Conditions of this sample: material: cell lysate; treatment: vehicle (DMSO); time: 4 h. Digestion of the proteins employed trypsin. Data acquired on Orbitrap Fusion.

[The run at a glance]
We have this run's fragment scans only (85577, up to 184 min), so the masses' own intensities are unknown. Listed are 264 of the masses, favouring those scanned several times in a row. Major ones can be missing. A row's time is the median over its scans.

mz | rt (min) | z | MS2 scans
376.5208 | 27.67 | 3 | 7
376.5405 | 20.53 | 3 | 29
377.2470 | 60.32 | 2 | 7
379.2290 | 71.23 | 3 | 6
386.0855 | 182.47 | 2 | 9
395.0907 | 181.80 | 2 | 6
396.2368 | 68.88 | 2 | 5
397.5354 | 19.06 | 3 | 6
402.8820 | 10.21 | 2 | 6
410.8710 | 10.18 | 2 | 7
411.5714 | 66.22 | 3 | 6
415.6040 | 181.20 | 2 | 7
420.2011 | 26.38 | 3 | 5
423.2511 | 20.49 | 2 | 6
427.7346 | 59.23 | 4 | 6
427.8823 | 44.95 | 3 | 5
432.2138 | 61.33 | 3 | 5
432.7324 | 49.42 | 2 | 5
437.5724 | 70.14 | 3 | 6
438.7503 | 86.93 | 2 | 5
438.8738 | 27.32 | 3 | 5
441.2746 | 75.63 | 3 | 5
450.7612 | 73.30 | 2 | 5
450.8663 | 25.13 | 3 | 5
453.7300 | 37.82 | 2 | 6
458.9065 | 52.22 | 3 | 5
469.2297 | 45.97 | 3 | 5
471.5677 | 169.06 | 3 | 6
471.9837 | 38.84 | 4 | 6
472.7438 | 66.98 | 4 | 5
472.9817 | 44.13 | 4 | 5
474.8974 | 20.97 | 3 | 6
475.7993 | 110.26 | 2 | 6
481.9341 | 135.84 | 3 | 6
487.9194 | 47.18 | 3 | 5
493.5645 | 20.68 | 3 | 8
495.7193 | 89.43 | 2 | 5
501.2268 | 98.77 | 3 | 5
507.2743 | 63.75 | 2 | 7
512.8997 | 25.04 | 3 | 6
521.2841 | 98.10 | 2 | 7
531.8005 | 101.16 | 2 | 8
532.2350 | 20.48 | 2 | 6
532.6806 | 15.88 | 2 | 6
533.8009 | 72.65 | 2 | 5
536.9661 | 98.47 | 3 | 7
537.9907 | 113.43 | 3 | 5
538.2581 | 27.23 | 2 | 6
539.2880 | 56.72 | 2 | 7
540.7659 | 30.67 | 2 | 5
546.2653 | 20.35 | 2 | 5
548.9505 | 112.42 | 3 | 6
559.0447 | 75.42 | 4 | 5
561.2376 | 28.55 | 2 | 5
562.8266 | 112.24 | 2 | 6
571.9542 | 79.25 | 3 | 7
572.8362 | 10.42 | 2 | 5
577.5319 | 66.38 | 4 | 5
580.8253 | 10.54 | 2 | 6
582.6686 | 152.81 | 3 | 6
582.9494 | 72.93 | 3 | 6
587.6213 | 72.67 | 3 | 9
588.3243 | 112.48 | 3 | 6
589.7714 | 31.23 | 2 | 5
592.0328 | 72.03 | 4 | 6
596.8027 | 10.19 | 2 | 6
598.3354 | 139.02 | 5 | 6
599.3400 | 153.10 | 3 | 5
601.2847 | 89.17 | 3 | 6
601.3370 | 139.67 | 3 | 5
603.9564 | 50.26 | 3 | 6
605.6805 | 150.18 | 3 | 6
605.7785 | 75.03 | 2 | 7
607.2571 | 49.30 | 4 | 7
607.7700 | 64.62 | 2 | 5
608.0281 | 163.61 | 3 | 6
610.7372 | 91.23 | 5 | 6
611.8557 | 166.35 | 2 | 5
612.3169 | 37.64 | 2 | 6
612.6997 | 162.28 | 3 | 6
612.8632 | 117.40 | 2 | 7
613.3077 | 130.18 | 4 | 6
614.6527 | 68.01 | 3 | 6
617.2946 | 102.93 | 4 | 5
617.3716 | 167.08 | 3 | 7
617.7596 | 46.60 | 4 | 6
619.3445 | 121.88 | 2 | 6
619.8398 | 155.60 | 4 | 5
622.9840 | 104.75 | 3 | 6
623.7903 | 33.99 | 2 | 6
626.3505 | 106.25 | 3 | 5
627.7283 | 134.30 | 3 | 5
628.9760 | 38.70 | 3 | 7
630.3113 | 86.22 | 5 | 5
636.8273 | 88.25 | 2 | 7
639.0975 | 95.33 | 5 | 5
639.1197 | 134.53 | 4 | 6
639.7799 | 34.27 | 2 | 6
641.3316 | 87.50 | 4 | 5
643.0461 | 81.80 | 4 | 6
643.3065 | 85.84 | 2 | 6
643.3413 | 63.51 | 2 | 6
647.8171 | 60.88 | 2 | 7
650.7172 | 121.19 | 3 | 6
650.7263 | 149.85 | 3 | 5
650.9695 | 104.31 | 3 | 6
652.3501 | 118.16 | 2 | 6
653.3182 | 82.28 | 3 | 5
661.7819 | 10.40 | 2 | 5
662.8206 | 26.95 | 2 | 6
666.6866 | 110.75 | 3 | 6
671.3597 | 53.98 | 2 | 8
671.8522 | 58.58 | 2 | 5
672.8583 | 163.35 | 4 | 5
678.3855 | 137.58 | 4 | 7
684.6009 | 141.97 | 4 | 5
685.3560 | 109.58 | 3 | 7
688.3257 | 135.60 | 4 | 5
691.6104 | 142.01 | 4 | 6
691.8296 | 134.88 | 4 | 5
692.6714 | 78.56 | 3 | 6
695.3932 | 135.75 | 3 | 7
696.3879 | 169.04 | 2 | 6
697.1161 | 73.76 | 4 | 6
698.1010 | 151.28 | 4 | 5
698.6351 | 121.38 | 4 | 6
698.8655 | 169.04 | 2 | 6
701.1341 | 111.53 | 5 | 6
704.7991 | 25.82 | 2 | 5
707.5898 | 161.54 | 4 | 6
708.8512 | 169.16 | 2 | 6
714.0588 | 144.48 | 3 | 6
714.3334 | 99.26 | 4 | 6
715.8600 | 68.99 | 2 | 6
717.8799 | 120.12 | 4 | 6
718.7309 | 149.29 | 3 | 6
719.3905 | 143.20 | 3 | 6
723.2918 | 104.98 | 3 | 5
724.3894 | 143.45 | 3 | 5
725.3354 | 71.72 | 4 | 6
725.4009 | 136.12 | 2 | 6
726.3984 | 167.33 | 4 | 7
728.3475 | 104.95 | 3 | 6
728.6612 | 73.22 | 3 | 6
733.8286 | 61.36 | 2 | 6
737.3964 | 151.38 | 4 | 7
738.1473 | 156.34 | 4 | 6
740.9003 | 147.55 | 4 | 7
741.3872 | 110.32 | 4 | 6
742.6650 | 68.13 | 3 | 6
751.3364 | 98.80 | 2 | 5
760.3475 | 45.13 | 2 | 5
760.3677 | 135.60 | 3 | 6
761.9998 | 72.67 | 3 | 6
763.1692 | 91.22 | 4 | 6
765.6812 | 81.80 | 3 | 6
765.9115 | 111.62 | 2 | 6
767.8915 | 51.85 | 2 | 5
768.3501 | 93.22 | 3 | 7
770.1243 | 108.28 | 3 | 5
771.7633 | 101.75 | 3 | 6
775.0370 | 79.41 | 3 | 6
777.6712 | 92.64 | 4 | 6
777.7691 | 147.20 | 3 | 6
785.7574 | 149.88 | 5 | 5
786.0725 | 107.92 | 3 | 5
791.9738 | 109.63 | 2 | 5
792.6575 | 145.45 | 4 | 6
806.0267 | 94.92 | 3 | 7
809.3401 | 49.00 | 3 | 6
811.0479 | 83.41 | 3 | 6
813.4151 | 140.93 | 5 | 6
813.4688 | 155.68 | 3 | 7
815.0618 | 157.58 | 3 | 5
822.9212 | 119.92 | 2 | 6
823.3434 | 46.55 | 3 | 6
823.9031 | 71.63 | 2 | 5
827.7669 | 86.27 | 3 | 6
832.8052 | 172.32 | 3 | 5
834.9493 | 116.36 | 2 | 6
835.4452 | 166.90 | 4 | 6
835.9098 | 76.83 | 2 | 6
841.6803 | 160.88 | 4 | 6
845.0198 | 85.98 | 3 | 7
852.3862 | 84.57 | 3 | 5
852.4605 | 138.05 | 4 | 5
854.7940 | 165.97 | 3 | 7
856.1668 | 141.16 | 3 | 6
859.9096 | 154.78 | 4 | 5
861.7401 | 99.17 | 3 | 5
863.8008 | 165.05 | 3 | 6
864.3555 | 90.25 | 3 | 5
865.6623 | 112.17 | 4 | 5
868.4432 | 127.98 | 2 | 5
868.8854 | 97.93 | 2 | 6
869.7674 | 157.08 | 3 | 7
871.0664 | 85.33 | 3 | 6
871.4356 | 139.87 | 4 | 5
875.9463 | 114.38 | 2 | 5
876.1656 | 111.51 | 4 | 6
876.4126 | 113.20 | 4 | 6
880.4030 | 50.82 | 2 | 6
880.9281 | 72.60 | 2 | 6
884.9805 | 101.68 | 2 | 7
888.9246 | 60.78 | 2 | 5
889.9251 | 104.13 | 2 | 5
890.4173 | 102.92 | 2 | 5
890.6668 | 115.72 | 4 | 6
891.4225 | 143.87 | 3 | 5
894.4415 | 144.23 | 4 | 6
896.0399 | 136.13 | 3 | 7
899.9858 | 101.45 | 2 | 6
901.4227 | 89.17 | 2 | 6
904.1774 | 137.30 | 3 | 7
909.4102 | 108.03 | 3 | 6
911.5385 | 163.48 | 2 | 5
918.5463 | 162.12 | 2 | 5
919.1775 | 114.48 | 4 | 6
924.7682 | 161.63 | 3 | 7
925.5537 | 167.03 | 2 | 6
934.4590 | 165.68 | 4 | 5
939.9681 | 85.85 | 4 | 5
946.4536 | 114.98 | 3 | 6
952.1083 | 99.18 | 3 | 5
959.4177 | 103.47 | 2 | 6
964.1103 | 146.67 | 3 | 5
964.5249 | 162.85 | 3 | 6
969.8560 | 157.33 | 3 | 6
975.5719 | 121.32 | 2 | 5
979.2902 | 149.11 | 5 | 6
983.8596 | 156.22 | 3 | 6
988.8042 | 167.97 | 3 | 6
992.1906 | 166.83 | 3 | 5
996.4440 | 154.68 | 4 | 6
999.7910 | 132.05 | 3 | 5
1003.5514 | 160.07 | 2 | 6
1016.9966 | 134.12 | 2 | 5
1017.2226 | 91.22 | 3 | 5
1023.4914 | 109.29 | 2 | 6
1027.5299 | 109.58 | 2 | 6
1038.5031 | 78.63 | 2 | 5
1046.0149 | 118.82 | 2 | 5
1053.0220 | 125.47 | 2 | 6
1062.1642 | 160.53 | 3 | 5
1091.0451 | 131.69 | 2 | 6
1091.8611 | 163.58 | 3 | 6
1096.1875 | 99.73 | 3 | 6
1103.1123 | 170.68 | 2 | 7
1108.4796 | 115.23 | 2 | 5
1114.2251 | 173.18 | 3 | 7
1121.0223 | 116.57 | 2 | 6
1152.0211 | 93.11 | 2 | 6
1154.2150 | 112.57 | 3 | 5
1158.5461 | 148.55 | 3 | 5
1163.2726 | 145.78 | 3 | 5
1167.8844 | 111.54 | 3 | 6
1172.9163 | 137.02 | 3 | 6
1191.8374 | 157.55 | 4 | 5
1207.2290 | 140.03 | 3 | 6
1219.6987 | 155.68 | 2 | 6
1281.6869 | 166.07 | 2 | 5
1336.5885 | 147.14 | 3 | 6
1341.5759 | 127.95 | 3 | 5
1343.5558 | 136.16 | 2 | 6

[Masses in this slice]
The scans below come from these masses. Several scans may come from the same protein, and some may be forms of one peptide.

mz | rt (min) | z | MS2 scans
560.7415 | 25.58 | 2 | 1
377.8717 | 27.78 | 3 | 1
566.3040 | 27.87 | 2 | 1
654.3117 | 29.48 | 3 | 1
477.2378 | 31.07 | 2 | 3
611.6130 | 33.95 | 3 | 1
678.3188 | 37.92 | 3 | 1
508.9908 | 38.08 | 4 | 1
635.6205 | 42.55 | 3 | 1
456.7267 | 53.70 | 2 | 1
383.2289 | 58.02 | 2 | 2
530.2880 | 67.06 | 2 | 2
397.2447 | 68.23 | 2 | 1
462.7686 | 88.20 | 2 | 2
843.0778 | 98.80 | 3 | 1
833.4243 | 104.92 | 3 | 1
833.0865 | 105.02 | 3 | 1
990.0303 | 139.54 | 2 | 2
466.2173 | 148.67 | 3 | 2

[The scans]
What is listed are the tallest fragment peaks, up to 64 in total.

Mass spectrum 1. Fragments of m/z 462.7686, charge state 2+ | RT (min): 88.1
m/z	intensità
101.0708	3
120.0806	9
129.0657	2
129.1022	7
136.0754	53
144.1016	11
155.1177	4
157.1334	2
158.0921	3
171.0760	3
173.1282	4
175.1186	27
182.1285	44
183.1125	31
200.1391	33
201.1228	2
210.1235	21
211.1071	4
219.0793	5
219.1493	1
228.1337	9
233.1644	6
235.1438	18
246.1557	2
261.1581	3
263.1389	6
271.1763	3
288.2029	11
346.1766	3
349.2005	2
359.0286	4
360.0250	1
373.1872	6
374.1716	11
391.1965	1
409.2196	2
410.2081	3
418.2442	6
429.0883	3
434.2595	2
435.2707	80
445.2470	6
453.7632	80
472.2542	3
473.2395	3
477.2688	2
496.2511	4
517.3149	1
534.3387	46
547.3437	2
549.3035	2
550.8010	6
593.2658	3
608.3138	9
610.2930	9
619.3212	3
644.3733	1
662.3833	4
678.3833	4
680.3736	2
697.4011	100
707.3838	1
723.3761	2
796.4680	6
Labelled peaks: 175.12 is y1; 288.20 is y2; 435.27 is y3; 534.34 is y4; 697.40 is y5; 349.20 is y5²⁺; 796.47 is y6; 228.13 is b2; 391.20 is b3; 158.09 is y1-NH3; 271.18 is y2-NH3; 418.24 is y3-NH3; 517.31 is y4-NH3; 680.37 is y5-NH3; 210.12 is b2-H2O; 211.11 is b2-NH3; 373.19 is b3-H2O; 374.17 is b3-NH3; 472.25 is b4-H2O; 473.24 is b4-NH3; 619.32 is b5-H2O; 101.07 is a1; 200.14 is a2; 453.76 is precursor-H2O²⁺; 233.16 is internal FI-CO; 235.14 is internal VY-CO; 261.16 is internal FI; 263.14 is internal VY; 410.21 is internal YVF; 120.08 is immonium F; 136.08 is immonium Y
Matches: {"QVYVFIR": 0.99}
From: BMP family ABC transporter substrate-binding protein (WMQ36_20070, A0ABV1DA63, Enterocloster hominis)

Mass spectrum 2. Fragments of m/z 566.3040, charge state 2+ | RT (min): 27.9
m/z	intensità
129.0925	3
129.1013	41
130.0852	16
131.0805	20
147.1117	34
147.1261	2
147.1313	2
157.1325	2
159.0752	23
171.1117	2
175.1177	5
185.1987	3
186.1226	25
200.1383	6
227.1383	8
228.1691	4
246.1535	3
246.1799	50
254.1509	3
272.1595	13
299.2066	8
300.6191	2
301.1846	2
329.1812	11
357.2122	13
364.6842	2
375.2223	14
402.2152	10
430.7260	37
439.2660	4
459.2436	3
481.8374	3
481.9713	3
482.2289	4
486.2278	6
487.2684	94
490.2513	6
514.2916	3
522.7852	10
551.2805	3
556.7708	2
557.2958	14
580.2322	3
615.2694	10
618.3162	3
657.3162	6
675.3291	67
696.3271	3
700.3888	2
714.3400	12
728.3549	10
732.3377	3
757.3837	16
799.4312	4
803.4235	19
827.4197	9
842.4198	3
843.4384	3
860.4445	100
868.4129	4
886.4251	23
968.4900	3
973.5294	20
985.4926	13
Labelled peaks: 147.11 is y1; 246.18 is y2; 375.22 is y3; 490.25 is y4; 675.33 is y6; 803.42 is y7; 402.22 is y7²⁺; 860.44 is y8; 430.73 is y8²⁺; 973.53 is y9; 487.27 is y9²⁺; 522.79 is y10²⁺; 159.08 is b2; 272.16 is b3; 329.18 is b4; 514.29 is b6; 757.38 is b8; 886.43 is b9; 985.49 is b10; 129.10 is y1-H2O; 130.09 is y1-NH3; 228.17 is y2-H2O; 357.21 is y3-H2O; 657.32 is y6-H2O; 254.15 is b3-H2O; 439.27 is b5-H2O; 868.41 is b9-H2O; 131.08 is a2; 301.18 is a4; 557.30 is precursor-H2O²⁺; 171.11 is internal IG; 186.12 is internal GK; 299.21 is internal IGK
Matches: {"SAIGKGQDEVK": 0.99}
From: BMP family ABC transporter substrate-binding protein (WMQ36_20070, A0ABV1DA63, Enterocloster hominis)

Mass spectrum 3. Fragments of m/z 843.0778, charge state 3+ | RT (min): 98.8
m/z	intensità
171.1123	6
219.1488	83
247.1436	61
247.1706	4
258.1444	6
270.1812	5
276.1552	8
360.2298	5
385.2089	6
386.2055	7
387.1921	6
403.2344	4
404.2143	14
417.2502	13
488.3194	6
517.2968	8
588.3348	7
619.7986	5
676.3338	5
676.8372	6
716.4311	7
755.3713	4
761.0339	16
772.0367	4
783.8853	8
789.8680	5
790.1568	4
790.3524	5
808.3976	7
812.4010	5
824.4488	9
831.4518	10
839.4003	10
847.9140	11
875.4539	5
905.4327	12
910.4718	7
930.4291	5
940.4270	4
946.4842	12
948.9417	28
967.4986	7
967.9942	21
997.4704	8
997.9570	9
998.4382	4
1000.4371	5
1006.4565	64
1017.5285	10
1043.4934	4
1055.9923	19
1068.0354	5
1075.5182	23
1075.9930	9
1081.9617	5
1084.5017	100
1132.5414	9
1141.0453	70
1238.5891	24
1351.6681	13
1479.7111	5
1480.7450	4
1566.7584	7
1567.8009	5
Labelled peaks: 276.16 is y2; 404.21 is y3; 517.30 is y4; 588.33 is y5; 716.43 is y6; 831.45 is y7; 946.48 is y8; 1075.52 is y9; 1238.59 is y10; 619.80 is y10²⁺; 1351.67 is y11; 676.33 is y11²⁺; 1566.76 is y13; 783.89 is y13²⁺; 847.91 is y14²⁺; 905.43 is y15²⁺; 948.94 is y16²⁺; 1006.46 is y17²⁺; 1055.99 is y18²⁺; 1084.50 is y19²⁺; 1141.05 is y20²⁺; 761.03 is y20³⁺; 247.14 is b2; 360.23 is b3; 417.25 is b4; 258.14 is y2-H2O; 386.21 is y3-H2O; 387.19 is y3-NH3; 839.40 is y14-NH3²⁺; 940.43 is y16-NH3²⁺; 1075.99 is y19-NH3²⁺; 1132.54 is y20-NH3²⁺; 219.15 is a2; 171.11 is internal IG; 270.18 is internal VIG; 385.21 is internal IGVD; 676.84 is y11²⁺ isotope
Matches: {"FVIGVDSDQSQLYEDDKAIQEK": 0.99}
From: a variant or close relative of BMP family ABC transporter substrate-binding protein (WMQ36_20070, A0ABV1DA63, Enterocloster hominis)

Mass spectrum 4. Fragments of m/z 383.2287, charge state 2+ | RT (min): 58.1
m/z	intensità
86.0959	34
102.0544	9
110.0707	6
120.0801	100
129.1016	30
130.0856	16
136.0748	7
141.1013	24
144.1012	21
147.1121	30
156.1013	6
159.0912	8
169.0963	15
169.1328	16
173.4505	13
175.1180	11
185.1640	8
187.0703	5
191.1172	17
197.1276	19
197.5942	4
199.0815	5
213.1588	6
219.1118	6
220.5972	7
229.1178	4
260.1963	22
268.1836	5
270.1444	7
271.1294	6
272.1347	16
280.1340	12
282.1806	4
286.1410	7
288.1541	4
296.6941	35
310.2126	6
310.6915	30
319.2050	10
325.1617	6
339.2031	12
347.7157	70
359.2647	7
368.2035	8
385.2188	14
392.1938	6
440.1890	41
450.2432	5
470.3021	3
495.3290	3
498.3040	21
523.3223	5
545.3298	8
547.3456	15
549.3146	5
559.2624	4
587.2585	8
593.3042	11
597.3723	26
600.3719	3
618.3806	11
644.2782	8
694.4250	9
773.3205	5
Labelled peaks: 147.11 is y1; 260.20 is y2; 359.26 is y3; 547.35 is y5; 618.38 is y6; 219.11 is b2; 129.10 is y1-H2O; 130.09 is y1-NH3; 600.37 is y6-H2O; 191.12 is a2; 270.14 is internal TSV-H2O; 288.15 is internal TSV; 86.10 is immonium L/I; 120.08 is immonium F
Matches: {"FATSVIK": 0.95}
From: BMP family ABC transporter substrate-binding protein (WMQ36_20070, A0ABV1DA63, Enterocloster hominis)

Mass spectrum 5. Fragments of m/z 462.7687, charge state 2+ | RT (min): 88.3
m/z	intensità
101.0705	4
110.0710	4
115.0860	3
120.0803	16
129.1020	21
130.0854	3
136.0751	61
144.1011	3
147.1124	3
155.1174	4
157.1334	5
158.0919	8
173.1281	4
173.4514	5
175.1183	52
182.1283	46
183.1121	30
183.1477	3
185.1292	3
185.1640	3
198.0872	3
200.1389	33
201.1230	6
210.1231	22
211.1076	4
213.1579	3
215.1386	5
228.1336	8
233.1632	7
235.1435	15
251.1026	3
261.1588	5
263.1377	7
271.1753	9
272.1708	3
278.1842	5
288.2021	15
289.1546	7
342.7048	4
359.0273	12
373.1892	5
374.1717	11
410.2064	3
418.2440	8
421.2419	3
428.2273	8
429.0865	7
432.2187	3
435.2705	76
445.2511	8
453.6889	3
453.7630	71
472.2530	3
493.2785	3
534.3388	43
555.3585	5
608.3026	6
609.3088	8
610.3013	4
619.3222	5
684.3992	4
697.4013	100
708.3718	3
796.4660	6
The same precursor as scan 1 and at about the same time. Shared peaks include that scan's b2, y1, y2, y3, y4, y5 and y6.
Labelled peaks: 175.12 is y1; 288.20 is y2; 435.27 is y3; 534.34 is y4; 697.40 is y5; 796.47 is y6; 228.13 is b2; 158.09 is y1-NH3; 271.18 is y2-NH3; 418.24 is y3-NH3; 210.12 is b2-H2O; 211.11 is b2-NH3; 373.19 is b3-H2O; 374.17 is b3-NH3; 472.25 is b4-H2O; 619.32 is b5-H2O; 101.07 is a1; 200.14 is a2; 453.76 is precursor-H2O²⁺; 233.16 is internal FI-CO; 235.14 is internal VY-CO; 261.16 is internal FI; 263.14 is internal VY; 410.21 is internal YVF; 120.08 is immonium F; 136.08 is immonium Y
Matches: {"QVYVFIR": 0.99}
From: BMP family ABC transporter substrate-binding protein (WMQ36_20070, A0ABV1DA63, Enterocloster hominis)

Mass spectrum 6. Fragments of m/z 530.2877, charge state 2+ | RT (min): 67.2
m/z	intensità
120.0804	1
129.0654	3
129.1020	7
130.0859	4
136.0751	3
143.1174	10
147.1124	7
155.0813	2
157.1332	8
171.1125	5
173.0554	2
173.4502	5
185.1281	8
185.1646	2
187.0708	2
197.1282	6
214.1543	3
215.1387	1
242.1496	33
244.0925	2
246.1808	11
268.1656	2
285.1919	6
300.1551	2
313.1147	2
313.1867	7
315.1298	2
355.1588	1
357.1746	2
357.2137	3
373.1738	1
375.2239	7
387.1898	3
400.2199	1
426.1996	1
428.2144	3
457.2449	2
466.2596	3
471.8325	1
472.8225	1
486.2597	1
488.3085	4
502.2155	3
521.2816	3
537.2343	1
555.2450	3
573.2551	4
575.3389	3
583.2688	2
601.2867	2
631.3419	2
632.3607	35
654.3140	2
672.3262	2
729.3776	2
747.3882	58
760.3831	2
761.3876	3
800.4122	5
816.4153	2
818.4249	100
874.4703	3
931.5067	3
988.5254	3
Labelled peaks: 147.11 is y1; 246.18 is y2; 375.22 is y3; 488.31 is y4; 575.34 is y5; 632.36 is y6; 747.39 is y7; 818.42 is y8; 931.51 is y9; 466.26 is y9²⁺; 988.53 is y10; 129.07 is b2; 242.15 is b3; 313.19 is b4; 428.21 is b5; 129.10 is y1-H2O; 130.09 is y1-NH3; 357.21 is y3-H2O; 729.38 is y7-H2O; 800.41 is y8-H2O; 486.26 is y10-NH3²⁺; 214.15 is a3; 285.19 is a4; 400.22 is a5; 521.28 is precursor-H2O²⁺; 143.12 is internal GI-CO; 157.13 is internal IA-CO; 171.11 is internal GI; 173.06 is internal DG; 185.13 is internal IA; 187.07 is internal AD; 244.09 is internal ADG; 300.16 is internal IAD; 357.17 is internal GIAD; 373.17 is internal DGSI; 387.19 is internal GSIE
Matches: {"AGIADGSIEVK": 0.99}
From: BMP family ABC transporter substrate-binding protein (WMQ36_20070, A0ABV1DA63, Enterocloster hominis)

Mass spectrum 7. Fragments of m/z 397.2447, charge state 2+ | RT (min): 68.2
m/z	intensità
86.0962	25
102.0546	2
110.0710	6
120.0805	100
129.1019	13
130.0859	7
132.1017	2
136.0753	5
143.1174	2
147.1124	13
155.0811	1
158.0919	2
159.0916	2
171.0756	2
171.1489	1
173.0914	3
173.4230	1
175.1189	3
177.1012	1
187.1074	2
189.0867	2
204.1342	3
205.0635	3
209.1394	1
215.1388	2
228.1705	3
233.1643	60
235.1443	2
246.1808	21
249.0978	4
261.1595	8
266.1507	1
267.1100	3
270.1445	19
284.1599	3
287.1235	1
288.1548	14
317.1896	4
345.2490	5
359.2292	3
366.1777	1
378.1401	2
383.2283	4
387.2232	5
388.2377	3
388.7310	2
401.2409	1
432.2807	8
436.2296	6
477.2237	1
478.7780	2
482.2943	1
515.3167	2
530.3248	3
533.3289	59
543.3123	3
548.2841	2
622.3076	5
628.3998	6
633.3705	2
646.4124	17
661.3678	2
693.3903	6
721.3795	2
Labelled peaks: 147.11 is y1; 246.18 is y2; 345.25 is y3; 432.28 is y4; 533.33 is y5; 646.41 is y6; 261.16 is b2; 129.10 is y1-H2O; 130.09 is y1-NH3; 228.17 is y2-H2O; 515.32 is y5-H2O; 628.40 is y6-H2O; 233.16 is a2; 388.24 is precursor-H2O²⁺; 388.73 is precursor-NH3²⁺; 171.08 is internal TS-H2O; 187.11 is internal SV; 189.09 is internal TS; 215.14 is internal LT; 270.14 is internal TSV-H2O; 288.15 is internal TSV; 387.22 is internal TSVV; 401.24 is internal LTSV; 86.10 is immonium L/I; 120.08 is immonium F
Matches: {"FLTSVVK": 0.99}
From: a variant or close relative of BMP family ABC transporter substrate-binding protein (WMQ36_20070, A0ABV1DA63, Enterocloster hominis)

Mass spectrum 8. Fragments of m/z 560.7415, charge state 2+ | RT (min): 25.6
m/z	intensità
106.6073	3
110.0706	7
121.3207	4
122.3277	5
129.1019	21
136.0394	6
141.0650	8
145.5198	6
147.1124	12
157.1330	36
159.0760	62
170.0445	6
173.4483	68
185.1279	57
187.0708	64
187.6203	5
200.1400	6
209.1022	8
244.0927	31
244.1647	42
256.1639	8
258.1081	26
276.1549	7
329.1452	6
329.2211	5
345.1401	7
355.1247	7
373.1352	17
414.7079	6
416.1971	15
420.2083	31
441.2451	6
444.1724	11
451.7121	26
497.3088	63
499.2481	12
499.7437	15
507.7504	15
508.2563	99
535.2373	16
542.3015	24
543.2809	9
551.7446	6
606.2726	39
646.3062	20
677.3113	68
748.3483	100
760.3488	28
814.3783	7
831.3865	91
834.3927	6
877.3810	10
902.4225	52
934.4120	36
Labelled peaks: 147.11 is y1; 276.15 is y2; 420.21 is y4; 535.24 is y5; 606.27 is y6; 677.31 is y7; 748.35 is y8; 877.38 is y9; 934.41 is y10; 187.07 is b2; 244.09 is b3; 373.14 is b4; 444.17 is b5; 129.10 is y1-H2O; 355.12 is b4-H2O; 159.08 is a2; 345.14 is a4; 258.11 is internal AGE; 329.15 is internal AGEA
Matches: {"DAGEAAADSGEK": 0.99}
From: BMP family ABC transporter substrate-binding protein (WMQ36_20070, A0ABV1DA63, Enterocloster hominis)

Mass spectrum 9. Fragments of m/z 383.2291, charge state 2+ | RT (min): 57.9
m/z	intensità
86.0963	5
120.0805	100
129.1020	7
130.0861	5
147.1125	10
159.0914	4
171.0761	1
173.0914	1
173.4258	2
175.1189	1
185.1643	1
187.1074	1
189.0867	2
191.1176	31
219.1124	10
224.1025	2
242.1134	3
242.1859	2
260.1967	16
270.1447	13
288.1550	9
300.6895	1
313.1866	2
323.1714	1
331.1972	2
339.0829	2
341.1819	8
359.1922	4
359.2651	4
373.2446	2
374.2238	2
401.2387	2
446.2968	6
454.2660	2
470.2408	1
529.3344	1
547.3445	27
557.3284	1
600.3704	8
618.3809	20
The same precursor as scan 4 and at about the same time. The peaks in common include that scan's b2, y1, y2, y3, y5 and y6.
Labelled peaks: 147.11 is y1; 260.20 is y2; 359.27 is y3; 446.30 is y4; 547.34 is y5; 618.38 is y6; 219.11 is b2; 129.10 is y1-H2O; 130.09 is y1-NH3; 242.19 is y2-H2O; 529.33 is y5-H2O; 600.37 is y6-H2O; 300.69 is y6-H2O²⁺; 191.12 is a2; 374.22 is precursor-H2O²⁺; 171.08 is internal TS-H2O; 173.09 is internal AT; 187.11 is internal SV; 189.09 is internal TS; 270.14 is internal TSV-H2O; 288.16 is internal TSV; 359.19 is internal ATSV; 401.24 is internal TSVI; 86.10 is immonium L/I; 120.08 is immonium F
Matches: {"FATSVIK": 0.99}
From: BMP family ABC transporter substrate-binding protein (WMQ36_20070, A0ABV1DA63, Enterocloster hominis)

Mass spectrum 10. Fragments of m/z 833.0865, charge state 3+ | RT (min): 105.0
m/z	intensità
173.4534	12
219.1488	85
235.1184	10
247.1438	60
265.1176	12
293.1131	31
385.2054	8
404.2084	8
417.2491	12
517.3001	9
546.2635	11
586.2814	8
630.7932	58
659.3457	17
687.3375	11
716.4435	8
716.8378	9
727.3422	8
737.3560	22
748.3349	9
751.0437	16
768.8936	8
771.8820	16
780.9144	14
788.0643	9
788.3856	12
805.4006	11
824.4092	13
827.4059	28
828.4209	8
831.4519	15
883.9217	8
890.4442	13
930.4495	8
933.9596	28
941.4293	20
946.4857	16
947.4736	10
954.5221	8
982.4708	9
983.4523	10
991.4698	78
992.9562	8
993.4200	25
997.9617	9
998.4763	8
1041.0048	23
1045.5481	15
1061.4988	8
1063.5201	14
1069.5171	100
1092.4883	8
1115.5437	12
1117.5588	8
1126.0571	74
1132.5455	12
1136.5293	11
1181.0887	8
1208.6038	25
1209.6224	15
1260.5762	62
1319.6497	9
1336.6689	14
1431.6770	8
Labelled peaks: 404.21 is y3; 517.30 is y4; 716.44 is y6; 831.45 is y7; 946.49 is y8; 1045.55 is y9; 1208.60 is y10; 1336.67 is y11; 768.89 is y13²⁺; 890.44 is y15²⁺; 933.96 is y16²⁺; 991.47 is y17²⁺; 1041.00 is y18²⁺; 1069.52 is y19²⁺; 1126.06 is y20²⁺; 751.04 is y20³⁺; 247.14 is b2; 417.25 is b4; 1319.65 is y11-NH3; 824.41 is y14-NH3²⁺; 1117.56 is y20-NH3²⁺; 982.47 is b18-NH3²⁺; 219.15 is a2; 827.41 is precursor-NH3³⁺; 385.21 is internal IGVD
Matches: {"FVIGVDSDQSLQYVDDKAIQEK": 0.99}
From: BMP family ABC transporter substrate-binding protein (WMQ36_20070, A0ABV1DA63, Enterocloster hominis)

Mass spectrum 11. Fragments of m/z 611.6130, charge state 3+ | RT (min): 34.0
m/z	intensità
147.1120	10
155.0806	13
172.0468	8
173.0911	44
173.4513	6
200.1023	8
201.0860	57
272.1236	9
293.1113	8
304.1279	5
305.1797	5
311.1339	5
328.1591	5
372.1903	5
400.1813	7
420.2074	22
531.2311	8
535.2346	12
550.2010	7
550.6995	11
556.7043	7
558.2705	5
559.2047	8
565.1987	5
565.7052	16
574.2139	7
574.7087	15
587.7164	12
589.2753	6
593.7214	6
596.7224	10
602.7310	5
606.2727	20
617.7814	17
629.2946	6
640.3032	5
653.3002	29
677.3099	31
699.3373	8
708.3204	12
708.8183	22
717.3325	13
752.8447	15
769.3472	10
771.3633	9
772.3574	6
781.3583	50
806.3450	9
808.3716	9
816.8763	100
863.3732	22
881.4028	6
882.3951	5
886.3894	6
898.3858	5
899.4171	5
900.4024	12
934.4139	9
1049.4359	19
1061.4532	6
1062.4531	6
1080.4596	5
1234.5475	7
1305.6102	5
Labelled peaks: 147.11 is y1; 420.21 is y4; 535.23 is y5; 606.27 is y6; 677.31 is y7; 806.35 is y8; 863.37 is y9; 934.41 is y10; 1049.44 is y11; 589.28 is y12²⁺; 1234.55 is y13; 617.78 is y13²⁺; 1305.61 is y14; 653.30 is y14²⁺; 717.33 is y15²⁺; 752.84 is y16²⁺; 781.36 is y17²⁺; 816.88 is y18²⁺; 881.40 is y19²⁺; 201.09 is b2; 272.12 is b3; 400.18 is b5; 899.42 is b10; 708.32 is y15-H2O²⁺; 708.82 is y15-NH3²⁺; 772.36 is y17-H2O²⁺; 808.37 is y18-NH3²⁺; 311.13 is b4-H2O; 882.40 is b10-NH3; 173.09 is a2; 372.19 is a5; 200.10 is internal AQ; 328.16 is internal AGAQ
Matches: {"AEAGAQAGKDAGEAADSGEK": 0.99}
From: a variant or close relative of BMP family ABC transporter substrate-binding protein (WMQ36_20070, A0ABV1DA63, Enterocloster hominis)

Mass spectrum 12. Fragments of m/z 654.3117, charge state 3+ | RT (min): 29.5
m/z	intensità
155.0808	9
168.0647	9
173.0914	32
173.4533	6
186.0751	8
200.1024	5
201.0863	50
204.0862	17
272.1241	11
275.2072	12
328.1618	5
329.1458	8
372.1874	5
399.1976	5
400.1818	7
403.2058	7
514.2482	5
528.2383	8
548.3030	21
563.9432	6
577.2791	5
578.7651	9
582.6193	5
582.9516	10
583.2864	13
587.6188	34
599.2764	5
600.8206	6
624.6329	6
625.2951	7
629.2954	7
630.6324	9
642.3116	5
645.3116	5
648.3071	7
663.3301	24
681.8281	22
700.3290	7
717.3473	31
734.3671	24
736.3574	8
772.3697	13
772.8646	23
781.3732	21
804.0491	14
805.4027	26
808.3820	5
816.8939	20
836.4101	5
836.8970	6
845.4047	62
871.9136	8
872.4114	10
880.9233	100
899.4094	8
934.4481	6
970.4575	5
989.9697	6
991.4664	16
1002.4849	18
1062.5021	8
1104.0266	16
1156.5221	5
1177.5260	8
Relative to scan 11, this peptide measures about 128.10 Da heavier. Recurring here: that scan's b2, b3 and b5. Shifted by that mass: scan 11's y1 to 275.21 (y2 here), y4 to 548.30 (y5 here), y5 to 663.33 (y6 here), y6 to 734.37 (y7 here), y7 to 805.40 (y8 here).
Labelled peaks: 275.21 is y2; 548.30 is y5; 663.33 is y6; 734.37 is y7; 805.40 is y8; 403.21 is y8²⁺; 934.45 is y9; 991.47 is y10; 1062.50 is y11; 1177.53 is y12; 681.83 is y14²⁺; 717.35 is y15²⁺; 781.37 is y16²⁺; 816.89 is y17²⁺; 845.40 is y18²⁺; 563.94 is y18³⁺; 880.92 is y19²⁺; 587.62 is y19³⁺; 630.63 is y20³⁺; 201.09 is b2; 272.12 is b3; 329.15 is b4; 400.18 is b5; 528.24 is b6; 599.28 is b7; 970.46 is b11; 514.25 is b12²⁺; 1156.52 is b13; 578.77 is b13²⁺; 772.37 is y16-H2O²⁺; 772.86 is y16-NH3²⁺; 808.38 is y17-NH3²⁺; 836.90 is y18-NH3²⁺; 871.91 is y19-H2O²⁺; 872.41 is y19-NH3²⁺; 173.09 is a2; 372.19 is a5; 648.31 is precursor-H2O³⁺; 200.10 is internal AQ; 328.16 is internal AGAQ
Matches: {"AEAGAQAGKDAGEAADSGEKK": 0.99}
From: a variant or close relative of BMP family ABC transporter substrate-binding protein (WMQ36_20070, A0ABV1DA63, Enterocloster hominis)

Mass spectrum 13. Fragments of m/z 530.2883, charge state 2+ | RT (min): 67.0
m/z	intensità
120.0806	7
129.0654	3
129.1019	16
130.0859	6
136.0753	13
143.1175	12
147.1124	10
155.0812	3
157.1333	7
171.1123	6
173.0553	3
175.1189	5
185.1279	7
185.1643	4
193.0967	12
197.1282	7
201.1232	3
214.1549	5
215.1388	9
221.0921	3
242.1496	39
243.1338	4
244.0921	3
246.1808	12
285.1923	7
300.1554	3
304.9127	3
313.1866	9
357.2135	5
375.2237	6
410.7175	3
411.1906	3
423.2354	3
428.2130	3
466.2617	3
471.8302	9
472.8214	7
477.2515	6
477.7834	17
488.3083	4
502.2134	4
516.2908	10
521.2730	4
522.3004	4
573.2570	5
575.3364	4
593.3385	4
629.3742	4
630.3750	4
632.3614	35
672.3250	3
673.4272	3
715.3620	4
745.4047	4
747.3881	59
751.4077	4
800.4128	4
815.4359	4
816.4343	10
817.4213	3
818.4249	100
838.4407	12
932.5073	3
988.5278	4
Same precursor as scan 6 and at about the same time. The peaks in common include scan 6's y3, y4, y5, y6, y7, y8, y9²⁺ and y10.
Labelled peaks: 147.11 is y1; 246.18 is y2; 375.22 is y3; 488.31 is y4; 575.34 is y5; 632.36 is y6; 747.39 is y7; 818.42 is y8; 466.26 is y9²⁺; 988.53 is y10; 129.07 is b2; 242.15 is b3; 313.19 is b4; 428.21 is b5; 129.10 is y1-H2O; 130.09 is y1-NH3; 357.21 is y3-H2O; 800.41 is y8-H2O; 214.15 is a3; 285.19 is a4; 143.12 is internal GI-CO; 157.13 is internal IA-CO; 171.11 is internal GI; 173.06 is internal DG; 185.13 is internal IA; 201.12 is internal SI; 215.14 is internal IE-CO; 243.13 is internal IE; 244.09 is internal ADG; 300.16 is internal IAD
Matches: {"AGIADGSIEVK": 0.99}
From: BMP family ABC transporter substrate-binding protein (WMQ36_20070, A0ABV1DA63, Enterocloster hominis)

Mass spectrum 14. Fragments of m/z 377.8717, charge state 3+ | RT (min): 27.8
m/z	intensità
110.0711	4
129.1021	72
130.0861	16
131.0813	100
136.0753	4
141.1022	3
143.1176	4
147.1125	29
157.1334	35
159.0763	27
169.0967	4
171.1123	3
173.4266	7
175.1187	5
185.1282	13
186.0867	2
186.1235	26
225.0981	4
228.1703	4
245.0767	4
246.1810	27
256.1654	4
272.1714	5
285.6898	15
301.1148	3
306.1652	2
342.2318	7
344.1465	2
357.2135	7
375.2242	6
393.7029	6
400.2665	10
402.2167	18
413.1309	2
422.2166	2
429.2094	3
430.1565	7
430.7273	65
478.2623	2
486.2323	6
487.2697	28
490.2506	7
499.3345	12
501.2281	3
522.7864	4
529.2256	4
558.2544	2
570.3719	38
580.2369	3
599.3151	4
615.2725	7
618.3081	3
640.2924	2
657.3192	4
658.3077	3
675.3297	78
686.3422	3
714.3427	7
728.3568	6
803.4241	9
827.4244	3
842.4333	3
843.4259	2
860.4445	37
The same neutral mass as scan 2, in a different charge state and at about the same time. The peaks in common include that scan's y4, y6, y7, y7²⁺, y8, y8²⁺, y9²⁺ and y10²⁺.
Labelled peaks: 147.11 is y1; 246.18 is y2; 375.22 is y3; 490.25 is y4; 618.31 is y5; 675.33 is y6; 803.42 is y7; 402.22 is y7²⁺; 860.44 is y8; 430.73 is y8²⁺; 487.27 is y9²⁺; 522.79 is y10²⁺; 159.08 is b2; 129.10 is y1-H2O; 130.09 is y1-NH3; 228.17 is y2-H2O; 357.21 is y3-H2O; 657.32 is y6-H2O; 658.31 is y6-NH3; 393.70 is y7-NH3²⁺; 842.43 is y8-H2O; 843.43 is y8-NH3; 422.22 is y8-NH3²⁺; 478.26 is y9-H2O²⁺; 131.08 is a2; 143.12 is internal IG-CO; 157.13 is internal AI-CO; 171.11 is internal IG; 185.13 is internal AI; 186.09 is internal GQ; 186.12 is internal GK; 245.08 is internal DE; 301.11 is internal GQD; 344.15 is internal DEV; 429.21 is internal KGQD; 430.16 is internal GQDE
Matches: {"SAIGKGQDEVK": 0.99}
From: BMP family ABC transporter substrate-binding protein (WMQ36_20070, A0ABV1DA63, Enterocloster hominis)

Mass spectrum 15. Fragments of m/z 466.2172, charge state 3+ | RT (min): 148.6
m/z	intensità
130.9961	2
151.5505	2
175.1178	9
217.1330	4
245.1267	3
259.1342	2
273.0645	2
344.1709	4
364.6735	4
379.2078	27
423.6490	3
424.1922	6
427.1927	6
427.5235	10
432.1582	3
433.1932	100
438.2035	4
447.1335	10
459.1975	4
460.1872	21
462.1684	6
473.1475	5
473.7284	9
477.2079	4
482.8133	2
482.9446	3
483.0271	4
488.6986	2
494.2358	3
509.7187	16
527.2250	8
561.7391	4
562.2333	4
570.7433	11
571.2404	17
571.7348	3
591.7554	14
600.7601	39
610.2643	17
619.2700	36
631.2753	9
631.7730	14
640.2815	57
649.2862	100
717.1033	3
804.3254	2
Labelled peaks: no ion series assigned
Matches: none found

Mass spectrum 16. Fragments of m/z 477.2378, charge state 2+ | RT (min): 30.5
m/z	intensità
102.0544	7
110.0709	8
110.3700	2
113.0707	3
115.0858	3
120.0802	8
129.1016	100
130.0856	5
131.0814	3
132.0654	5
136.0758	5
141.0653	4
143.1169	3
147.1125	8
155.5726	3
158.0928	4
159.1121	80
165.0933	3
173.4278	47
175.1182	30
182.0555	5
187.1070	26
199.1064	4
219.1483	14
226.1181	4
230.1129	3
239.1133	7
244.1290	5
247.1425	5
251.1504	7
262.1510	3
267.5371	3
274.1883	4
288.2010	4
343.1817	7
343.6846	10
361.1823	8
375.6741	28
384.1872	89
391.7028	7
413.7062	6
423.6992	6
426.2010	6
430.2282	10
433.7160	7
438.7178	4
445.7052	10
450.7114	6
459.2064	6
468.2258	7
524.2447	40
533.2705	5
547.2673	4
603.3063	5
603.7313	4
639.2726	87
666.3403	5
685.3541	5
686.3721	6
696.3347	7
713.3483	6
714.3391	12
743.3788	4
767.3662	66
Labelled peaks: 175.12 is y1; 361.18 is y3; 524.24 is y4; 639.27 is y5; 767.37 is y6; 384.19 is y6²⁺; 433.72 is y7²⁺; 187.11 is b2; 430.23 is b4; 158.09 is y1-NH3; 375.67 is y6-NH3²⁺; 159.11 is a2; 244.13 is internal KD; 136.08 is immonium Y
Matches: {"SVKDYADR": 0.99}
From: BMP family ABC transporter substrate-binding protein (WMQ36_20070, A0ABV1DA63, Enterocloster hominis)

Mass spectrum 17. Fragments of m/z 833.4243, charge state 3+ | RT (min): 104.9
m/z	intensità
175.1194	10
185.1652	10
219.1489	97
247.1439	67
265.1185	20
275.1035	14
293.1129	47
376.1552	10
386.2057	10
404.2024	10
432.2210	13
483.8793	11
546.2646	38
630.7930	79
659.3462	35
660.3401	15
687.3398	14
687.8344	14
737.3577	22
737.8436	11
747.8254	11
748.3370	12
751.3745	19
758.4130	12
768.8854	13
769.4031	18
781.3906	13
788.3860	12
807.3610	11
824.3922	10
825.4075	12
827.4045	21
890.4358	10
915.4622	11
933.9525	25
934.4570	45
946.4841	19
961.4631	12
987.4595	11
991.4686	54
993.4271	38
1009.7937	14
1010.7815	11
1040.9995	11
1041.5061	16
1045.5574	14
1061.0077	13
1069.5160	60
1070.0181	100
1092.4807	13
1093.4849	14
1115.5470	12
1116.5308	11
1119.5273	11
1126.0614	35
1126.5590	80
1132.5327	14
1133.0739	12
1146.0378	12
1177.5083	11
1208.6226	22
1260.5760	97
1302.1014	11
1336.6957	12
Labelled peaks: 946.48 is y8; 1045.56 is y9; 1208.62 is y10; 1336.70 is y11; 768.89 is y13²⁺; 890.44 is y15²⁺; 933.95 is y16²⁺; 991.47 is y17²⁺; 1041.00 is y18²⁺; 1069.52 is y19²⁺; 1126.06 is y20²⁺; 247.14 is b2; 961.46 is b9; 386.21 is y3-H2O; 660.34 is y11-NH3²⁺; 1061.01 is y19-NH3²⁺; 219.15 is a2; 827.40 is precursor-NH3³⁺; 934.46 is y16²⁺ isotope; 1041.51 is y18²⁺ isotope; 1070.02 is y19²⁺ isotope; 1126.56 is y20²⁺ isotope
Matches: {"FVIGVDSDQSLQYVDDKAIQEK at M+1": 0.99}
From: BMP family ABC transporter substrate-binding protein (WMQ36_20070, A0ABV1DA63, Enterocloster hominis)

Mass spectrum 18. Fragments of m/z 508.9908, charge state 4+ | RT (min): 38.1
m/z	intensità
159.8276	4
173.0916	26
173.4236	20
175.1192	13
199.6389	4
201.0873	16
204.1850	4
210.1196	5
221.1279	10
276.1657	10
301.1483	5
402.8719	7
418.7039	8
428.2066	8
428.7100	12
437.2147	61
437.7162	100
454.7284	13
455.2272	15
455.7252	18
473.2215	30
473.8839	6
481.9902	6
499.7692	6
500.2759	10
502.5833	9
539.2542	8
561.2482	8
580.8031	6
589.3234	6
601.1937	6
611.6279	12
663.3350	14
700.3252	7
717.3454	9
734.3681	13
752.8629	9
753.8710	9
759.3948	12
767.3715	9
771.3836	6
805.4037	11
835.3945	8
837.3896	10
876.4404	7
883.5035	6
Labelled peaks: 663.34 is y6; 734.37 is y7; 805.40 is y8; 876.44 is y9; 717.35 is y15²⁺; 752.86 is y16²⁺; 611.63 is y20³⁺; 201.09 is b2; 767.37 is b9-H2O; 173.09 is a2; 301.15 is internal GKD
Matches: {"AEAGAEAGKDAGEAAADSGEKK": 0.90}
From: BMP family ABC transporter substrate-binding protein (WMQ36_20070, A0ABV1DA63, Enterocloster hominis)

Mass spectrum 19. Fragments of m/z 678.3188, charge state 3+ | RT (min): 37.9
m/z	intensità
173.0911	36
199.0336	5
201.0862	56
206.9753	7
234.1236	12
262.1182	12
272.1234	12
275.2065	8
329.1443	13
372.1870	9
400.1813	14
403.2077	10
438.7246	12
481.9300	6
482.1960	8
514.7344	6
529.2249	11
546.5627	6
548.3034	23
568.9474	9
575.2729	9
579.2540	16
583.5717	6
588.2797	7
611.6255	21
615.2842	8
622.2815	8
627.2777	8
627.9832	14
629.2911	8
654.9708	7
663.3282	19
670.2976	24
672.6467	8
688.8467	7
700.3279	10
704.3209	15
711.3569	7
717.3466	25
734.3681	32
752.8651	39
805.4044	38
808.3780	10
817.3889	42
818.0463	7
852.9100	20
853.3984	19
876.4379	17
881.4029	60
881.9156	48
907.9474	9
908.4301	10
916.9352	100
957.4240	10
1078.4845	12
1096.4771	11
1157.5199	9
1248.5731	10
Same neutral mass as scan 18, at another charge and at about the same time. Shared peaks include that scan's b2, y6, y7, y8, y9, y15²⁺, y16²⁺ and y20³⁺.
Labelled peaks: 275.21 is y2; 548.30 is y5; 663.33 is y6; 734.37 is y7; 805.40 is y8; 403.21 is y8²⁺; 876.44 is y9; 438.72 is y9²⁺; 1248.57 is y13; 688.85 is y14²⁺; 717.35 is y15²⁺; 752.87 is y16²⁺; 817.39 is y17²⁺; 852.91 is y18²⁺; 881.40 is y19²⁺; 916.94 is y20²⁺; 611.63 is y20³⁺; 201.09 is b2; 272.12 is b3; 329.14 is b4; 400.18 is b5; 529.22 is b6; 514.73 is b12²⁺; 1157.52 is b13; 579.25 is b13²⁺; 808.38 is y17-H2O²⁺; 908.43 is y20-NH3²⁺; 173.09 is a2; 372.19 is a5; 672.65 is precursor-NH3³⁺
Matches: {"AEAGAEAGKDAGEAAADSGEKK": 0.99}
From: BMP family ABC transporter substrate-binding protein (WMQ36_20070, A0ABV1DA63, Enterocloster hominis)

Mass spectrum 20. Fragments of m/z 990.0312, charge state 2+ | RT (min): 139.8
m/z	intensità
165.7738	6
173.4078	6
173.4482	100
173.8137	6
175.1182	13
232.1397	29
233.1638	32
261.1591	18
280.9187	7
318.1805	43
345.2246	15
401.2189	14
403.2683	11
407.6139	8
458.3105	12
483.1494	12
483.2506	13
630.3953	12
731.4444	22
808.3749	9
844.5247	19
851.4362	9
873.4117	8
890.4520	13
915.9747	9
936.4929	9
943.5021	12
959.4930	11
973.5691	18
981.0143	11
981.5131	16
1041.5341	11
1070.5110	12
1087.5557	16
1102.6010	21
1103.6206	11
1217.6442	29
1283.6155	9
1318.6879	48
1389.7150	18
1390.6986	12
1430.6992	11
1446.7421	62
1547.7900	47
Labelled peaks: no ion series assigned
Matches: unknown
Several fragments fit a peptide of similar m/z: FIGLTGATDEELTTALIGR/2 at m/z 989.53, with 175.12 is y1; 232.14 is y2; 261.16 is b2; 318.18 is b3; 345.22 is y3; 458.31 is y4; 630.40 is y6; 731.44 is y7; 844.52 is y8; 973.57 is y9; 1217.64 is y11; 1318.69 is y12; 1389.72 is y13; 1446.74 is y14; 1547.79 is y15

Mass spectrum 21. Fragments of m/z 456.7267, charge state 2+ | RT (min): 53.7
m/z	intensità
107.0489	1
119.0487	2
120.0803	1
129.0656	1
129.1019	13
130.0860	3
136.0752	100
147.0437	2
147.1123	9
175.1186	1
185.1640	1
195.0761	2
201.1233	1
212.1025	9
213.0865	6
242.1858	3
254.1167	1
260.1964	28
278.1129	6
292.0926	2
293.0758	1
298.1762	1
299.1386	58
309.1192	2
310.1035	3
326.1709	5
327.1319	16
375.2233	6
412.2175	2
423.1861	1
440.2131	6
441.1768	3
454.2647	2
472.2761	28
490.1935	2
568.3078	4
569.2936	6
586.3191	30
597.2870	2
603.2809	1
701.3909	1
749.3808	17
Labelled peaks: 147.11 is y1; 260.20 is y2; 375.22 is y3; 472.28 is y4; 586.32 is y5; 749.38 is y6; 327.13 is b2; 441.18 is b3; 129.10 is y1-H2O; 130.09 is y1-NH3; 242.19 is y2-H2O; 454.26 is y4-H2O; 568.31 is y5-H2O; 569.29 is y5-NH3; 309.12 is b2-H2O; 299.14 is a2; 212.10 is internal NP; 213.09 is internal PD; 278.11 is internal YN; 326.17 is internal PDI; 440.21 is internal NPDI; 490.19 is internal YNPD; 136.08 is immonium Y
Matches: {"YYNPDIK": 0.99}
From: BMP family ABC transporter substrate-binding protein (WMQ36_20070, A0ABV1DA63, Enterocloster hominis)

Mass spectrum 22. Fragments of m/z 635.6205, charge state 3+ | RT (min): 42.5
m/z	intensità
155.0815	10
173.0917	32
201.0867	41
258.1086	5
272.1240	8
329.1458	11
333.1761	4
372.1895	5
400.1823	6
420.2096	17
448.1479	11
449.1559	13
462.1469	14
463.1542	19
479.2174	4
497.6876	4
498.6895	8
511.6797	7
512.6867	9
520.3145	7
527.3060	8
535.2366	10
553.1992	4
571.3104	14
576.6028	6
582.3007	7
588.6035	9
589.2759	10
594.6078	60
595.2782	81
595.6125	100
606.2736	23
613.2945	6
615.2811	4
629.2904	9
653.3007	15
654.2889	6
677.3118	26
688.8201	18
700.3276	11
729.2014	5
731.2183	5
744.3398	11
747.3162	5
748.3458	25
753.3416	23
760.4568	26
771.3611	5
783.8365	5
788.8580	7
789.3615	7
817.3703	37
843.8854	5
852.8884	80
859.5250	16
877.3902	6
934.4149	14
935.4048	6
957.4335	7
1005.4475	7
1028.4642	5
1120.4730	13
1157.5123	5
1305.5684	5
Relative to scan 18, this peptide measures about 128.09 Da lighter. Recurring here: scan 18's b2. Shifted by that mass, divided by the ion's charge: that scan's y6 to 535.24 (y5 here), y7 to 606.27 (y6 here), y8 to 677.31 (y7 here), y9 to 748.35 (y8 here), y15²⁺ to 653.30 (y14²⁺ here).
Labelled peaks: 333.18 is y3; 420.21 is y4; 535.24 is y5; 606.27 is y6; 677.31 is y7; 748.35 is y8; 877.39 is y9; 934.41 is y10; 1005.45 is y11; 1120.47 is y12; 653.30 is y14²⁺; 688.82 is y15²⁺; 753.34 is y16²⁺; 788.86 is y17²⁺; 817.37 is y18²⁺; 852.89 is y19²⁺; 201.09 is b2; 272.12 is b3; 329.15 is b4; 400.18 is b5; 1028.46 is b12; 1157.51 is b13; 744.34 is y16-H2O²⁺; 843.89 is y19-H2O²⁺; 173.09 is a2; 372.19 is a5; 258.11 is internal EAG; 789.36 is y17²⁺ isotope
Matches: {"AEAGAEAGKDAGEAAADSGEK": 0.99}
From: BMP family ABC transporter substrate-binding protein (WMQ36_20070, A0ABV1DA63, Enterocloster hominis)

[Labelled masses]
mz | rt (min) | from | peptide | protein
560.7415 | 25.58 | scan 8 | DAGEAAADSGEK | BMP family ABC transporter substrate-binding protein (A0ABV1DA63)
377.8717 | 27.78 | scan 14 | SAIGKGQDEVK | BMP family ABC transporter substrate-binding protein (A0ABV1DA63)
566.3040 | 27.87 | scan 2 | SAIGKGQDEVK | BMP family ABC transporter substrate-binding protein (A0ABV1DA63)
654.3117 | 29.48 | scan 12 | AEAGAQAGKDAGEAADSGEKK | a variant or close relative of BMP family ABC transporter substrate-binding protein (A0ABV1DA63)
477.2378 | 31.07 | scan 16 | SVKDYADR | BMP family ABC transporter substrate-binding protein (A0ABV1DA63)
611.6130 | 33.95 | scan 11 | AEAGAQAGKDAGEAADSGEK | a variant or close relative of BMP family ABC transporter substrate-binding protein (A0ABV1DA63)
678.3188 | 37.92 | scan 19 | AEAGAEAGKDAGEAAADSGEKK | BMP family ABC transporter substrate-binding protein (A0ABV1DA63)
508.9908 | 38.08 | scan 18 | AEAGAEAGKDAGEAAADSGEKK | BMP family ABC transporter substrate-binding protein (A0ABV1DA63)
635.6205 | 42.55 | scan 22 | AEAGAEAGKDAGEAAADSGEK | BMP family ABC transporter substrate-binding protein (A0ABV1DA63)
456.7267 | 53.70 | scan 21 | YYNPDIK | BMP family ABC transporter substrate-binding protein (A0ABV1DA63)
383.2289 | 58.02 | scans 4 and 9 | FATSVIK | BMP family ABC transporter substrate-binding protein (A0ABV1DA63)
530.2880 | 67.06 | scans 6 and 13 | AGIADGSIEVK | BMP family ABC transporter substrate-binding protein (A0ABV1DA63)
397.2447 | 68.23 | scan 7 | FLTSVVK | a variant or close relative of BMP family ABC transporter substrate-binding protein (A0ABV1DA63)
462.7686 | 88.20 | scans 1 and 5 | QVYVFIR | BMP family ABC transporter substrate-binding protein (A0ABV1DA63)
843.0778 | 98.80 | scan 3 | FVIGVDSDQSQLYEDDKAIQEK | a variant or close relative of BMP family ABC transporter substrate-binding protein (A0ABV1DA63)
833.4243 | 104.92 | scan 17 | FVIGVDSDQSLQYVDDKAIQEK at M+1 | BMP family ABC transporter substrate-binding protein (A0ABV1DA63)
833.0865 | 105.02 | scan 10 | FVIGVDSDQSLQYVDDKAIQEK | BMP family ABC transporter substrate-binding protein (A0ABV1DA63)
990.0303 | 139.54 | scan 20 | no label | -
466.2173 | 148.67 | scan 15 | no label | -

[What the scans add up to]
- Scans 1, 2, 3, 4, 5, 6, 7, 8, 9, 10, 11, 12, 13, 14, 16, 17, 18, 19, 21 and 22: 14 peptides of BMP family ABC transporter substrate-binding protein (WMQ36_20070, A0ABV1DA63, Enterocloster hominis) or of its close relatives.